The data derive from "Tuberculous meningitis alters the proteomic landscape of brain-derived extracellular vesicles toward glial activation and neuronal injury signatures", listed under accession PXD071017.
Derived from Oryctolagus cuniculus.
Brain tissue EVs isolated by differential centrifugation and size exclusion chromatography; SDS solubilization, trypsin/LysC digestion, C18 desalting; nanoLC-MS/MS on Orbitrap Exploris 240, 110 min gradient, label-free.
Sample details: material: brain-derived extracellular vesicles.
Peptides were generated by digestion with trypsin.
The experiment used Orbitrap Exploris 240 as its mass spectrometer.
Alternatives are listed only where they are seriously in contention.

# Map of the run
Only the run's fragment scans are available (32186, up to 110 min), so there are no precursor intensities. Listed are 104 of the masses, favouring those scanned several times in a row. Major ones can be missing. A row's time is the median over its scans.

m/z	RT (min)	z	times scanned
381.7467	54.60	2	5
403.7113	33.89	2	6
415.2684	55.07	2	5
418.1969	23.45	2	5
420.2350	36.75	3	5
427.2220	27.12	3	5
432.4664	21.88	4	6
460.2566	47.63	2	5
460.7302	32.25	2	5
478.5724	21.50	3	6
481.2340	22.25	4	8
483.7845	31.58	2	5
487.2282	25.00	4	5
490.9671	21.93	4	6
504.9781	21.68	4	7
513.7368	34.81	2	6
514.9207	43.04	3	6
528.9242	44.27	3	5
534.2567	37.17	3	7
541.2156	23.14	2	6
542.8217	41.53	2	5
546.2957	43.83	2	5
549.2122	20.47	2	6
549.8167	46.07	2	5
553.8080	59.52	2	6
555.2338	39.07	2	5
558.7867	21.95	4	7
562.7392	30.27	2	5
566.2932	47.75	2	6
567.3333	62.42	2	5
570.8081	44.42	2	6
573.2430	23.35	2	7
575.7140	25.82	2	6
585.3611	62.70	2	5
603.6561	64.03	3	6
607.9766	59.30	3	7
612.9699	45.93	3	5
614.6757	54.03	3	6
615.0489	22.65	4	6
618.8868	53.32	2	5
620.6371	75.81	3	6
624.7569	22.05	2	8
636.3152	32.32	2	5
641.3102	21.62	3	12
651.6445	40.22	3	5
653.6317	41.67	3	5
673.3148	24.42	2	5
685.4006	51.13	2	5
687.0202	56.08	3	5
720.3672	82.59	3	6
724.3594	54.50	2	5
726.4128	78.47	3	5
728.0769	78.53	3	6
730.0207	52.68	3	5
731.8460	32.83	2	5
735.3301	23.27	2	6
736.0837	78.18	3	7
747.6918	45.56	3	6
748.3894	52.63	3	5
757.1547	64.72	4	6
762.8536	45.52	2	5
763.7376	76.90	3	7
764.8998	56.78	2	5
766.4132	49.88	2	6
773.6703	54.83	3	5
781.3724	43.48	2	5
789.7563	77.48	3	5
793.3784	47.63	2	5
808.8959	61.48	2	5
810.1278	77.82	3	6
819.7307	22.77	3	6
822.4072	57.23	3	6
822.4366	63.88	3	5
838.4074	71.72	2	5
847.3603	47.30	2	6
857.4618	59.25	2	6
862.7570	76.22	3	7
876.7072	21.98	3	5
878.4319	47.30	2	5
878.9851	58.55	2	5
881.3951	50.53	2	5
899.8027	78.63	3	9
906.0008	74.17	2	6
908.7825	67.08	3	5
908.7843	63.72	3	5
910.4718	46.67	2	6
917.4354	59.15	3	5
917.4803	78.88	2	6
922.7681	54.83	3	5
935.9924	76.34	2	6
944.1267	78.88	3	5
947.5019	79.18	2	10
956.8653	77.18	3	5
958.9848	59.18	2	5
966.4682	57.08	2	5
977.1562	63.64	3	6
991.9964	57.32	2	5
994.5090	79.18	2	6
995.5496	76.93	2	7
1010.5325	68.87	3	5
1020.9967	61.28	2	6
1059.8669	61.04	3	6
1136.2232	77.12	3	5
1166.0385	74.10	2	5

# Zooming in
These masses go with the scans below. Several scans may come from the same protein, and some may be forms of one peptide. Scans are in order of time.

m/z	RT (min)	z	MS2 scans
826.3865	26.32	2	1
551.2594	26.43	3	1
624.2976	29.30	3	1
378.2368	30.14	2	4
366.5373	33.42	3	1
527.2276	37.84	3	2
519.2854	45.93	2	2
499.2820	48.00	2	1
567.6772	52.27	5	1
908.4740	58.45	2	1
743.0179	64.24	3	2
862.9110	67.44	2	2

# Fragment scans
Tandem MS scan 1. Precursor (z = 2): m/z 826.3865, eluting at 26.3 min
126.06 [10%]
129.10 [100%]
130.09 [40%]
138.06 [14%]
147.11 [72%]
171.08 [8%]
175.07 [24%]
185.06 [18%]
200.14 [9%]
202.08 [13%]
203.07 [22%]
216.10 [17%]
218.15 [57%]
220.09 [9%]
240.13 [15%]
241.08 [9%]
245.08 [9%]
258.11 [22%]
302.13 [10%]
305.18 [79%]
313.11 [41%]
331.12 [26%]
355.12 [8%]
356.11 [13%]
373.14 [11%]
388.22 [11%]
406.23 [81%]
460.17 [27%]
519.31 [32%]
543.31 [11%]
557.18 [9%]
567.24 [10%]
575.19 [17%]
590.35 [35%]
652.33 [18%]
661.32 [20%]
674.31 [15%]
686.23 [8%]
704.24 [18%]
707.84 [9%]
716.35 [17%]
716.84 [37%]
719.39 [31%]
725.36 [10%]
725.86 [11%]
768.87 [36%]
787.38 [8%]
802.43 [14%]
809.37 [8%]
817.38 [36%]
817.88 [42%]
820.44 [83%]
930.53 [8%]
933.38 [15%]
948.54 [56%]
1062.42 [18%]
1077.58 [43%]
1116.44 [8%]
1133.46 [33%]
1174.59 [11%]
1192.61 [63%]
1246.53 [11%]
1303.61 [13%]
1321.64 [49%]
Annotated peaks:
147.11 → y1
218.15 → y2
305.18 → y3
406.23 → y4
519.31 → y5
590.35 → y6
719.39 → y7
820.44 → y8
948.54 → y9
1077.58 → y10
1192.61 → y11
1321.64 → y12
661.32 → y12(2+)
725.36 → y13(2+)
768.87 → y14(2+)
203.07 → b2
331.12 → b3
460.17 → b4
575.19 → b5
704.24 → b6
933.38 → b8
1062.42 → b9
1133.46 → b10
567.24 → b10(2+)
1246.53 → b11
674.31 → b12(2+)
129.10 → y1-H2O
130.09 → y1-NH3
200.14 → y2-H2O
388.22 → y4-H2O
802.43 → y8-H2O
930.53 → y9-H2O
1174.59 → y11-H2O
652.33 → y12-H2O(2+)
716.35 → y13-H2O(2+)
716.84 → y13-NH3(2+)
185.06 → b2-H2O
313.11 → b3-H2O
557.18 → b5-H2O
686.23 → b6-H2O
1116.44 → b10-NH3
175.07 → a2
817.38 → precursor-H2O(2+)
817.88 → precursor-NH3(2+)
216.10 → SQ internal
245.08 → ED internal
258.11 → QE internal
302.13 → TEA internal
355.12 → QED-H2O internal
373.14 → QED internal
725.86 → y13(2+)+i
Hits:
1. DSQEDEKTEALTSAK | high

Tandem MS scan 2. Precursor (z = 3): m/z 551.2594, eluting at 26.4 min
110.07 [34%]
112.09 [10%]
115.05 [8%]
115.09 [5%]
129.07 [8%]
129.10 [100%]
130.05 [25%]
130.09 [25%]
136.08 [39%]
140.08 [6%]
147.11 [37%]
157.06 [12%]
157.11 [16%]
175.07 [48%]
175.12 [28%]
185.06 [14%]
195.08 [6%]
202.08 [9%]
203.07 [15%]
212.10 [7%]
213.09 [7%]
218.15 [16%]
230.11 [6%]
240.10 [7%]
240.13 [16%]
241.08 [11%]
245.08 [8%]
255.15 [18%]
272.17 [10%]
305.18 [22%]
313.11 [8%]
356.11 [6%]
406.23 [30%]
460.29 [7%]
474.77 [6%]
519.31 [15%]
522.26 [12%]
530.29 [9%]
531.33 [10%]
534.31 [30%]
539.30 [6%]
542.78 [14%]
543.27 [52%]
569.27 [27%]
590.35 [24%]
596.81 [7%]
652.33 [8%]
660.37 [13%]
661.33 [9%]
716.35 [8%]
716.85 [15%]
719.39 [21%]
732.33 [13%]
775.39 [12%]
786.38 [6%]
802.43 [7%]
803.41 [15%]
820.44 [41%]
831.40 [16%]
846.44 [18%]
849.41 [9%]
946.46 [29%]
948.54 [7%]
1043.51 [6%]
The same neutral mass as scan 1, at another charge and at about the same time. The peaks in common include scan 1's y3, y4, y5, y6, y7, y8, y9 and y12(2+).
Annotated peaks:
147.11 → y1
218.15 → y2
305.18 → y3
406.23 → y4
519.31 → y5
590.35 → y6
719.39 → y7
820.44 → y8
948.54 → y9
474.77 → y9(2+)
539.30 → y10(2+)
596.81 → y11(2+)
661.33 → y12(2+)
203.07 → b2
129.10 → y1-H2O
130.09 → y1-NH3
802.43 → y8-H2O
803.41 → y8-NH3
530.29 → y10-H2O(2+)
652.33 → y12-H2O(2+)
716.35 → y13-H2O(2+)
716.85 → y13-NH3(2+)
185.06 → b2-H2O
313.11 → b3-H2O
175.07 → a2
Hits:
1. DSQEDEKTEALTSAK | high
Probably co-isolated: RPAEDYVPR, charge 2, m/z 551.79; its peaks: y1 175.12, y2 272.17, y4 534.31, b5 569.27, b6 732.33, b7 831.40, y7 849.41, y8 946.46

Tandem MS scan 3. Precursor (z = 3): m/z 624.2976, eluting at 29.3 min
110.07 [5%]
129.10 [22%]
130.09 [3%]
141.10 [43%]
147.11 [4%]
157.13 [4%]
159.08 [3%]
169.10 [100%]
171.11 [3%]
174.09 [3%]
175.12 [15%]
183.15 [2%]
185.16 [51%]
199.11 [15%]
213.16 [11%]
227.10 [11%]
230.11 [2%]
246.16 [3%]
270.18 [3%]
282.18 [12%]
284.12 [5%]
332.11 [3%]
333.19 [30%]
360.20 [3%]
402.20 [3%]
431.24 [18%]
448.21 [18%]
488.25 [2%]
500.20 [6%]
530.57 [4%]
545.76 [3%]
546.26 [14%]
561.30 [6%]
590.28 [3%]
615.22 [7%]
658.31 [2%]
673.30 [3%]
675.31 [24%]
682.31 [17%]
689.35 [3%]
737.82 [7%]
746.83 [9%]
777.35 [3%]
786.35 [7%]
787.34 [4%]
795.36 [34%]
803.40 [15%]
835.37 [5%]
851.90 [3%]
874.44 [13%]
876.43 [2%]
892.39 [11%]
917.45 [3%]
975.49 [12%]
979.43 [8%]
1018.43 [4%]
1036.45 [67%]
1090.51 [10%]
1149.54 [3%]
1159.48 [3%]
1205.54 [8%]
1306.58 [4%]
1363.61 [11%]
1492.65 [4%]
Annotated peaks:
175.12 → y1
360.20 → y3
431.24 → y4
546.26 → y5
675.31 → y6
803.40 → y7
402.20 → y7(2+)
874.44 → y8
975.49 → y9
488.25 → y9(2+)
1090.51 → y10
545.76 → y10(2+)
1205.54 → y11
1306.58 → y12
1363.61 → y13
682.31 → y13(2+)
1492.65 → y14
746.83 → y14(2+)
795.36 → y15(2+)
530.57 → y15(3+)
851.90 → y16(2+)
169.10 → b2
282.18 → b3
673.30 → y13-H2O(2+)
737.82 → y14-H2O(2+)
786.35 → y15-H2O(2+)
590.28 → b12-NH3(2+)
141.10 → a2
159.08 → GT internal
199.11 → PE-CO internal
227.10 → PE internal
284.12 → PEG internal
332.11 → TDD internal
500.20 → PEGTD internal
615.22 → PEGTDD internal
Hits:
1. PALPEGTDDTAKEDAANR | high

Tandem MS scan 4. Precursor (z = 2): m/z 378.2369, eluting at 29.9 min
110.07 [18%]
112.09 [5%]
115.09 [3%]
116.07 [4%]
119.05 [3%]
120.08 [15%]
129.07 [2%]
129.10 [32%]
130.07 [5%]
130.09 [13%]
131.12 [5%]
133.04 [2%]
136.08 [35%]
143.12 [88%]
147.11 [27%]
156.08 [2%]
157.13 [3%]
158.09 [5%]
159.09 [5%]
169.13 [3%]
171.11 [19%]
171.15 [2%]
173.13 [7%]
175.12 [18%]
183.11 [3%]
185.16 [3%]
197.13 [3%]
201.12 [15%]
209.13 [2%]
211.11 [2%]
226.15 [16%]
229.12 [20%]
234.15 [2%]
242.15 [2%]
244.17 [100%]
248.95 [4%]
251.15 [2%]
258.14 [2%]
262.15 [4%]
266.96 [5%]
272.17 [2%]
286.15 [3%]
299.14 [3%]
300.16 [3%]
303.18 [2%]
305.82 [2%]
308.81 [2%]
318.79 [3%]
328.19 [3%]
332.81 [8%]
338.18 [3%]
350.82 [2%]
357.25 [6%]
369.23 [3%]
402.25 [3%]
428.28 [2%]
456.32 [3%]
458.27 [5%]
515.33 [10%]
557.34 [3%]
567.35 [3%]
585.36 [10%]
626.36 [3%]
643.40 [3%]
Annotated peaks:
147.11 → y1
244.17 → y2
357.25 → y3
456.32 → y4
585.36 → y5
171.11 → b2
300.16 → b3
129.10 → y1-H2O
130.09 → y1-NH3
226.15 → y2-H2O
567.35 → y5-H2O
143.12 → a2
201.12 → VE-CO internal
211.11 → VE-H2O internal
229.12 → VE internal
328.19 → VEV internal
Hits:
1. AVEVIPK | high

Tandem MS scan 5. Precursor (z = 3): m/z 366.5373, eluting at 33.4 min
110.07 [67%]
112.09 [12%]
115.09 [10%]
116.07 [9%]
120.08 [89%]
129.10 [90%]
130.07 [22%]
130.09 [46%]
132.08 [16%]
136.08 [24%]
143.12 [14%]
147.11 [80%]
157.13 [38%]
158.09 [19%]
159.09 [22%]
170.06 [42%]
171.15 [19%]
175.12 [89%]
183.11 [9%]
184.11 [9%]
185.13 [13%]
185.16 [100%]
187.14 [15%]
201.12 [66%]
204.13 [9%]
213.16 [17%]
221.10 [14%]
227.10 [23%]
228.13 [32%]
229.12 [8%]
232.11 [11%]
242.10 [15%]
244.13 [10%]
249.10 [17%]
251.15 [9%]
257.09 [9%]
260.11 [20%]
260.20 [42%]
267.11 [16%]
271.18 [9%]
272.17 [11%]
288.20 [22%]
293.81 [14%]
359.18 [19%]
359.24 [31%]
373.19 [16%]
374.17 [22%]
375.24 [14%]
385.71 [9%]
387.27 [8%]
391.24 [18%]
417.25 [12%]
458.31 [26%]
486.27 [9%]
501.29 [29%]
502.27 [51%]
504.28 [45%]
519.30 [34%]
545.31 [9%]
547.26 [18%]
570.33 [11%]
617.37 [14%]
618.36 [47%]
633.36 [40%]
Annotated peaks:
147.11 → y1
260.20 → y2
204.13 → y3(2+)
633.36 → y5
385.71 → y6(2+)
129.10 → y1-H2O
130.09 → y1-NH3
171.15 → a2
374.17 → PEF internal
110.07 → H immonium
120.08 → F immonium
Hits:
1. VVEHPEFLK | high

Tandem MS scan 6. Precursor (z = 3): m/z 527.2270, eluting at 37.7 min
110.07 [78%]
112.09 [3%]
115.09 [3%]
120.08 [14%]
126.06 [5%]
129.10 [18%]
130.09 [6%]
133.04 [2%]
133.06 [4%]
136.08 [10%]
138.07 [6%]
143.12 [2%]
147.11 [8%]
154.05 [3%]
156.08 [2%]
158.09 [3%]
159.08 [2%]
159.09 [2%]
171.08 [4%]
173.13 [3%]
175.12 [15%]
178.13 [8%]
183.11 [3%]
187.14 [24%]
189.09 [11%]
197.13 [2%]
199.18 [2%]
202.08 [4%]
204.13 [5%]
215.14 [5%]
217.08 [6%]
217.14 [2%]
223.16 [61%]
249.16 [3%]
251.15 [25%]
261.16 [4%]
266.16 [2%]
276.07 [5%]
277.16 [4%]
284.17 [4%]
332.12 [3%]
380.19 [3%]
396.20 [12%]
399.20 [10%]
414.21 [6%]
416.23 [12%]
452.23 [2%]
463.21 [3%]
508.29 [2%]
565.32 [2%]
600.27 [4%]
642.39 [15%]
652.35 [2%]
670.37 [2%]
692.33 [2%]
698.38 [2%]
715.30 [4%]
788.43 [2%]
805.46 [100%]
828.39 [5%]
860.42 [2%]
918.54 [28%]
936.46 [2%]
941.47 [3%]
Annotated peaks:
147.11 → y1
204.13 → y2
463.21 → y5
600.27 → y6
715.30 → y7
828.39 → y8
941.47 → y9
217.08 → b2
129.10 → y1-H2O
130.09 → y1-NH3
189.09 → a2
110.07 → H immonium
120.08 → F immonium
133.04 → C(cam) immonium
Hits:
1. SEDC[Carbamidomethyl]FILDHGSDGK | high

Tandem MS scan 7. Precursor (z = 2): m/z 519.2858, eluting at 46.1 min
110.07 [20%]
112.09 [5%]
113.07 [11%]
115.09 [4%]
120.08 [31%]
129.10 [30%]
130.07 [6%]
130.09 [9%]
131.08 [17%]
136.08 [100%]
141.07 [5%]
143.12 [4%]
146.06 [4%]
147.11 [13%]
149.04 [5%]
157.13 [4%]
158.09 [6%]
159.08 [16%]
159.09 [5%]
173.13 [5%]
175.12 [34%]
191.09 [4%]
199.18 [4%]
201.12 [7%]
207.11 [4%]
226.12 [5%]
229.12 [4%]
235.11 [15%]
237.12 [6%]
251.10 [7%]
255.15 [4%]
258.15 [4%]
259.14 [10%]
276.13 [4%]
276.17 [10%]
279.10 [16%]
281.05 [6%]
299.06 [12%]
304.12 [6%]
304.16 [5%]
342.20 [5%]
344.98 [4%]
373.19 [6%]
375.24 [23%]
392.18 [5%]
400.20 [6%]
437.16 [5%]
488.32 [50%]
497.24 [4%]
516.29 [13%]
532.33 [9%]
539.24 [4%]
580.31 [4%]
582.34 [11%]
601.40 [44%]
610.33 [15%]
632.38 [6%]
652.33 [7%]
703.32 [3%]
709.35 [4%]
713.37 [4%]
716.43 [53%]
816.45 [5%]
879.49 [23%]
Annotated peaks:
175.12 → y1
276.17 → y2
375.24 → y3
488.32 → y4
601.40 → y5
716.43 → y6
879.49 → y7
159.08 → b2
437.16 → b4
158.09 → y1-NH3
259.14 → y2-NH3
141.07 → b2-H2O
131.08 → a2
173.13 → VT-CO internal
201.12 → VT internal
229.12 → DI internal
251.10 → YD-CO internal
279.10 → YD internal
342.20 → DIL internal
392.18 → YDI internal
112.09 → R-NH3 immonium
136.08 → Y immonium
Hits:
1. GTYDILVTR | high

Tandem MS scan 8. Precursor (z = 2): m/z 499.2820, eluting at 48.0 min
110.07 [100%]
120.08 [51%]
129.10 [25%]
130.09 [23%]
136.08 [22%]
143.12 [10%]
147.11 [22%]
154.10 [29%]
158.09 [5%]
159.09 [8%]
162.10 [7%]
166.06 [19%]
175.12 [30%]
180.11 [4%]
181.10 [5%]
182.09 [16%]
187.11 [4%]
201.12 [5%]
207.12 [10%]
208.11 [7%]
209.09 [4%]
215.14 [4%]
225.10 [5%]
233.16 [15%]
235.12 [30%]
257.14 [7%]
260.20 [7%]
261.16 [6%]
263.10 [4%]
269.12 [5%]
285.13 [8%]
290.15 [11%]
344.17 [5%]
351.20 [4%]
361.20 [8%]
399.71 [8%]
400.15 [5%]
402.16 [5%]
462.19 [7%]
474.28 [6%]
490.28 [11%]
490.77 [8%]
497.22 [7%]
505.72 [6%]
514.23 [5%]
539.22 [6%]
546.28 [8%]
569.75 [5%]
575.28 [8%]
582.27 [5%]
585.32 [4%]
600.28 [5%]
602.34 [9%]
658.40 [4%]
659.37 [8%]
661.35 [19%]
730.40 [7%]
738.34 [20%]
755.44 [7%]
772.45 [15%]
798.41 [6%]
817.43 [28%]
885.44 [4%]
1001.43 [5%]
Annotated peaks:
175.12 → y1
361.20 → y2
474.28 → y3
602.34 → y4
772.45 → y6
158.09 → y1-NH3
344.17 → y2-NH3
585.32 → y4-NH3
208.11 → b2-H2O
209.09 → b2-NH3
490.28 → precursor-H2O(2+)
490.77 → precursor-NH3(2+)
159.09 → W immonium
Hits:
1. QPGLQIWR | high

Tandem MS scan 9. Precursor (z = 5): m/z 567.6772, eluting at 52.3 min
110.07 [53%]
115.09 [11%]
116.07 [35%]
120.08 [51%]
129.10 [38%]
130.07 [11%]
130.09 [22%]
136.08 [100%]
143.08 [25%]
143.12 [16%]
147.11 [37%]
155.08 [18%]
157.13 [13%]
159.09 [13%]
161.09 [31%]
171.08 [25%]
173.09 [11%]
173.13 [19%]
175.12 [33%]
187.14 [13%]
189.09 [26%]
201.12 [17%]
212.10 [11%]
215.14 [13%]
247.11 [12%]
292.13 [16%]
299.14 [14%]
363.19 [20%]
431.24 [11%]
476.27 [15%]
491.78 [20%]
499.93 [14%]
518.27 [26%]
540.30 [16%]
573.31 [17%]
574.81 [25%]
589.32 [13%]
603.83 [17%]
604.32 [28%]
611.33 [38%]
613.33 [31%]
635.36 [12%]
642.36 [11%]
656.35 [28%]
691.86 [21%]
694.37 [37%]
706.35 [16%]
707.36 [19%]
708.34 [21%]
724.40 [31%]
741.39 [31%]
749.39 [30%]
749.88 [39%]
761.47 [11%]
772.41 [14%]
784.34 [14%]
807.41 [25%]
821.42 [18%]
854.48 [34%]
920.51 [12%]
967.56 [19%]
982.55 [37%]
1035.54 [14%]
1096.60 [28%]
Annotated peaks:
175.12 → y1
540.30 → y4
611.33 → y5
724.40 → y6
431.24 → y7(2+)
1035.54 → y9
518.27 → y9(2+)
574.81 → y10(2+)
656.35 → y11(2+)
691.86 → y12(2+)
784.34 → b6
212.10 → GPG internal
110.07 → H immonium
136.08 → Y immonium
159.09 → W immonium
Hits:
1. NWRDPDQTDGPGLAYLSSHIAHVER | fairly high

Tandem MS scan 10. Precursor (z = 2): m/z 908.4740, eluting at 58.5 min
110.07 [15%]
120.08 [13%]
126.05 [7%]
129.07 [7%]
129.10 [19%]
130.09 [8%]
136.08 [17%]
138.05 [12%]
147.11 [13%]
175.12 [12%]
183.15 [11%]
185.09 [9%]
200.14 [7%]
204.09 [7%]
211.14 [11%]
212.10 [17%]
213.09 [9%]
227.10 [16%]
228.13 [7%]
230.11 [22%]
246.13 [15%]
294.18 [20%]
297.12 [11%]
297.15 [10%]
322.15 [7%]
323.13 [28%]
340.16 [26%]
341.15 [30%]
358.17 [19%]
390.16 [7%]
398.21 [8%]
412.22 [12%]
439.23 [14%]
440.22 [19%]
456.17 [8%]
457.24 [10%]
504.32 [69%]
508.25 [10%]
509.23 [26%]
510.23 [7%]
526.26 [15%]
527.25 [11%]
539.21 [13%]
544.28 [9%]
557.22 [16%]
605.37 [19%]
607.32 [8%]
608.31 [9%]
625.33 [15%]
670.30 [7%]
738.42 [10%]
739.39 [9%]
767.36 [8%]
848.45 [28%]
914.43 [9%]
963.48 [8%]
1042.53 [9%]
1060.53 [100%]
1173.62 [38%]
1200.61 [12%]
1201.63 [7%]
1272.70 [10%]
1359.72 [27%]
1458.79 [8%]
Annotated peaks:
147.11 → y1
294.18 → y2
504.32 → y4
605.37 → y5
848.45 → y8
963.48 → y9
1060.53 → y10
1173.62 → y11
1359.72 → y13
1458.79 → y14
230.11 → b2
358.17 → b3
457.24 → b4
544.28 → b5
129.10 → y1-H2O
130.09 → y1-NH3
1042.53 → y10-H2O
212.10 → b2-H2O
213.09 → b2-NH3
340.16 → b3-H2O
341.15 → b3-NH3
439.23 → b4-H2O
440.22 → b4-NH3
526.26 → b5-H2O
527.25 → b5-NH3
625.33 → b6-H2O
738.42 → b7-H2O
183.15 → LP-CO internal
200.14 → QV-CO internal
211.14 → LP internal
228.13 → QV internal
456.17 → PDGGE internal
557.22 → PDGGET internal
120.08 → F immonium
Hits:
1. QTQVSVLPDGGETPLFK | high

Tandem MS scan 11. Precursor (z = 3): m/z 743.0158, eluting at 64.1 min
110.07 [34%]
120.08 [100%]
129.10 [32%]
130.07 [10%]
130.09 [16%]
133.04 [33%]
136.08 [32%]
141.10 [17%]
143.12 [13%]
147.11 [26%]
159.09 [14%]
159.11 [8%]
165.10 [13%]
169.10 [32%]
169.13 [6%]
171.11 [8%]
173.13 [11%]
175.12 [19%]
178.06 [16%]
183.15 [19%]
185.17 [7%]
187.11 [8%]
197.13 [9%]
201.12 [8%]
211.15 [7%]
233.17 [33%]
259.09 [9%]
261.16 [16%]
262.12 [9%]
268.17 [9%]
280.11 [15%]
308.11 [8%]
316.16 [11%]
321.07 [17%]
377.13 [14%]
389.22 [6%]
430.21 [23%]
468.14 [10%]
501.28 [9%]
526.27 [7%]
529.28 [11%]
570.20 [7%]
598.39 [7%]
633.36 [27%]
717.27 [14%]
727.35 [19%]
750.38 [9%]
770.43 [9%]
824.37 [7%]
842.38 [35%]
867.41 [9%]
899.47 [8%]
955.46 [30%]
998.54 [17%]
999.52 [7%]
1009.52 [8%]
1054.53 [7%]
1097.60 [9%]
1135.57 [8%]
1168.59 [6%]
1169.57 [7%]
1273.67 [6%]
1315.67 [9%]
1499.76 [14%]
Annotated peaks:
147.11 → y1
633.36 → y5
770.43 → y6
899.47 → y7
998.54 → y8
1097.60 → y9
1315.67 → y11
1499.76 → y13
750.38 → y13(2+)
261.16 → b2
129.10 → y1-H2O
130.09 → y1-NH3
233.17 → a2
468.14 → FC[Carbamidomethyl]C[Carbamidomethyl] internal
110.07 → H immonium
120.08 → F immonium
133.04 → C(cam) immonium
Hits:
1. LFC[Carbamidomethyl]C[Carbamidomethyl]FPSSMVVEHPEFLK | high

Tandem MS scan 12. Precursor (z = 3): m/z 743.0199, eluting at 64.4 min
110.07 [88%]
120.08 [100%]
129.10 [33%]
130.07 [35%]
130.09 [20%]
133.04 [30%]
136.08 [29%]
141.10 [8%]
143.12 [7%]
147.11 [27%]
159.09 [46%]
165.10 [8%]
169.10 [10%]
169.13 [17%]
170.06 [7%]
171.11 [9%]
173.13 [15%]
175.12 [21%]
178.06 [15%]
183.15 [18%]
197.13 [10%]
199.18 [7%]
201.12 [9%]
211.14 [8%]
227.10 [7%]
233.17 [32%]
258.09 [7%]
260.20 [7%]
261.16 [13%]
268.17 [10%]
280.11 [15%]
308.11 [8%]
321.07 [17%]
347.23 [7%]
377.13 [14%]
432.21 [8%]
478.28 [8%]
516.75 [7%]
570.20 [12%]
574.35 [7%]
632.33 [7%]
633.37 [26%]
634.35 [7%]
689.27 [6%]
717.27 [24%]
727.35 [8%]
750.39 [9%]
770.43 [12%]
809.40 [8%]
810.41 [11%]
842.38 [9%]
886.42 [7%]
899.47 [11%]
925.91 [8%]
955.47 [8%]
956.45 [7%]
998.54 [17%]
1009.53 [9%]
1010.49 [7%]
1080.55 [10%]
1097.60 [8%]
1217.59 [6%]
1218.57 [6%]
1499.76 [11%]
Same precursor as scan 11 and at about the same time. Shared peaks include that scan's y1, y5, y6, y7, y8, y9, y13 and y13(2+).
Annotated peaks:
147.11 → y1
260.20 → y2
633.37 → y5
770.43 → y6
899.47 → y7
998.54 → y8
1097.60 → y9
1499.76 → y13
750.39 → y13(2+)
261.16 → b2
129.10 → y1-H2O
130.09 → y1-NH3
1080.55 → y9-NH3
233.17 → a2
110.07 → H immonium
120.08 → F immonium
133.04 → C(cam) immonium
Hits:
1. LFC[Carbamidomethyl]C[Carbamidomethyl]FPSSMVVEHPEFLK | high

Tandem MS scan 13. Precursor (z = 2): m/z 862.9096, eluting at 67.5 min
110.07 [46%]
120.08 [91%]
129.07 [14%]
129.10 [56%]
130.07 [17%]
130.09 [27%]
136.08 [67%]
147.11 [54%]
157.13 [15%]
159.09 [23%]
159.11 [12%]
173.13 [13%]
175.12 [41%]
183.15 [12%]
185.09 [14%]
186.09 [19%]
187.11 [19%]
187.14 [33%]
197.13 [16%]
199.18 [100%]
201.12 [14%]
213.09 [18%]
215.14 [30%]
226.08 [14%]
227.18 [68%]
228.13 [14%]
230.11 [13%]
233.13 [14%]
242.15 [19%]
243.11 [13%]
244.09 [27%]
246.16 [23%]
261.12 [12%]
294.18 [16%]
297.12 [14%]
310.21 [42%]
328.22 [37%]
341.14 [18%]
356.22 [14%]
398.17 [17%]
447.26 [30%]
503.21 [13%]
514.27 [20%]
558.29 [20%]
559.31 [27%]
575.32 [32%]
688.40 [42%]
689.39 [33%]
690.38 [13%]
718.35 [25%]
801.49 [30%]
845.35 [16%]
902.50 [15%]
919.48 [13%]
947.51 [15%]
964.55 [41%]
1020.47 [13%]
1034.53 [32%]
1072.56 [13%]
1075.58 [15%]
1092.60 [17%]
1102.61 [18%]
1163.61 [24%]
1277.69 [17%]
Annotated peaks:
147.11 → y1
294.18 → y2
514.27 → y4
129.10 → y1-H2O
130.09 → y1-NH3
213.09 → b2-H2O
341.14 → b3-H2O
398.17 → b4-H2O
120.08 → F immonium
136.08 → Y immonium
Hits:
1. ETQGFESATFLGYFK | low

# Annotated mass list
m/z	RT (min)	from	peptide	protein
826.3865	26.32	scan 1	DSQEDEKTEALTSAK	GSN
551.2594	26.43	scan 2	DSQEDEKTEALTSAK	GSN
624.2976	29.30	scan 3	PALPEGTDDTAKEDAANR	GSN
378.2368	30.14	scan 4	AVEVIPK	GSN
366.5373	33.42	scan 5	VVEHPEFLK	GSN
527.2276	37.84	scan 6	SEDC[Carbamidomethyl]FILDHGSDGK	GSN
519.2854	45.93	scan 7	GTYDILVTR	PRKAR2A
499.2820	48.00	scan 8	QPGLQIWR	GSN
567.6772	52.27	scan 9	NWRDPDQTDGPGLAYLSSHIAHVER	GSN
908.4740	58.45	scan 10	QTQVSVLPDGGETPLFK	GSN
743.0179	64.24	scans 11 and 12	LFC[Carbamidomethyl]C[Carbamidomethyl]FPSSMVVEHPEFLK	GSN
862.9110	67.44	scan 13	ETQGFESATFLGYFK (uncertain)	GSN, if the peptide is right

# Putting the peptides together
- Scans 1, 2, 3, 4, 5, 6, 8, 9, 10, 11 and 12: 9 peptides of Gelsolin (GSN, A0A5F9D216). These scans cover residues 4-21, 25-32, 238-255, 288-301, 334-350, 355-379, 538-544 and 674-688 of its 742 residues. Scan 13 may belong here too.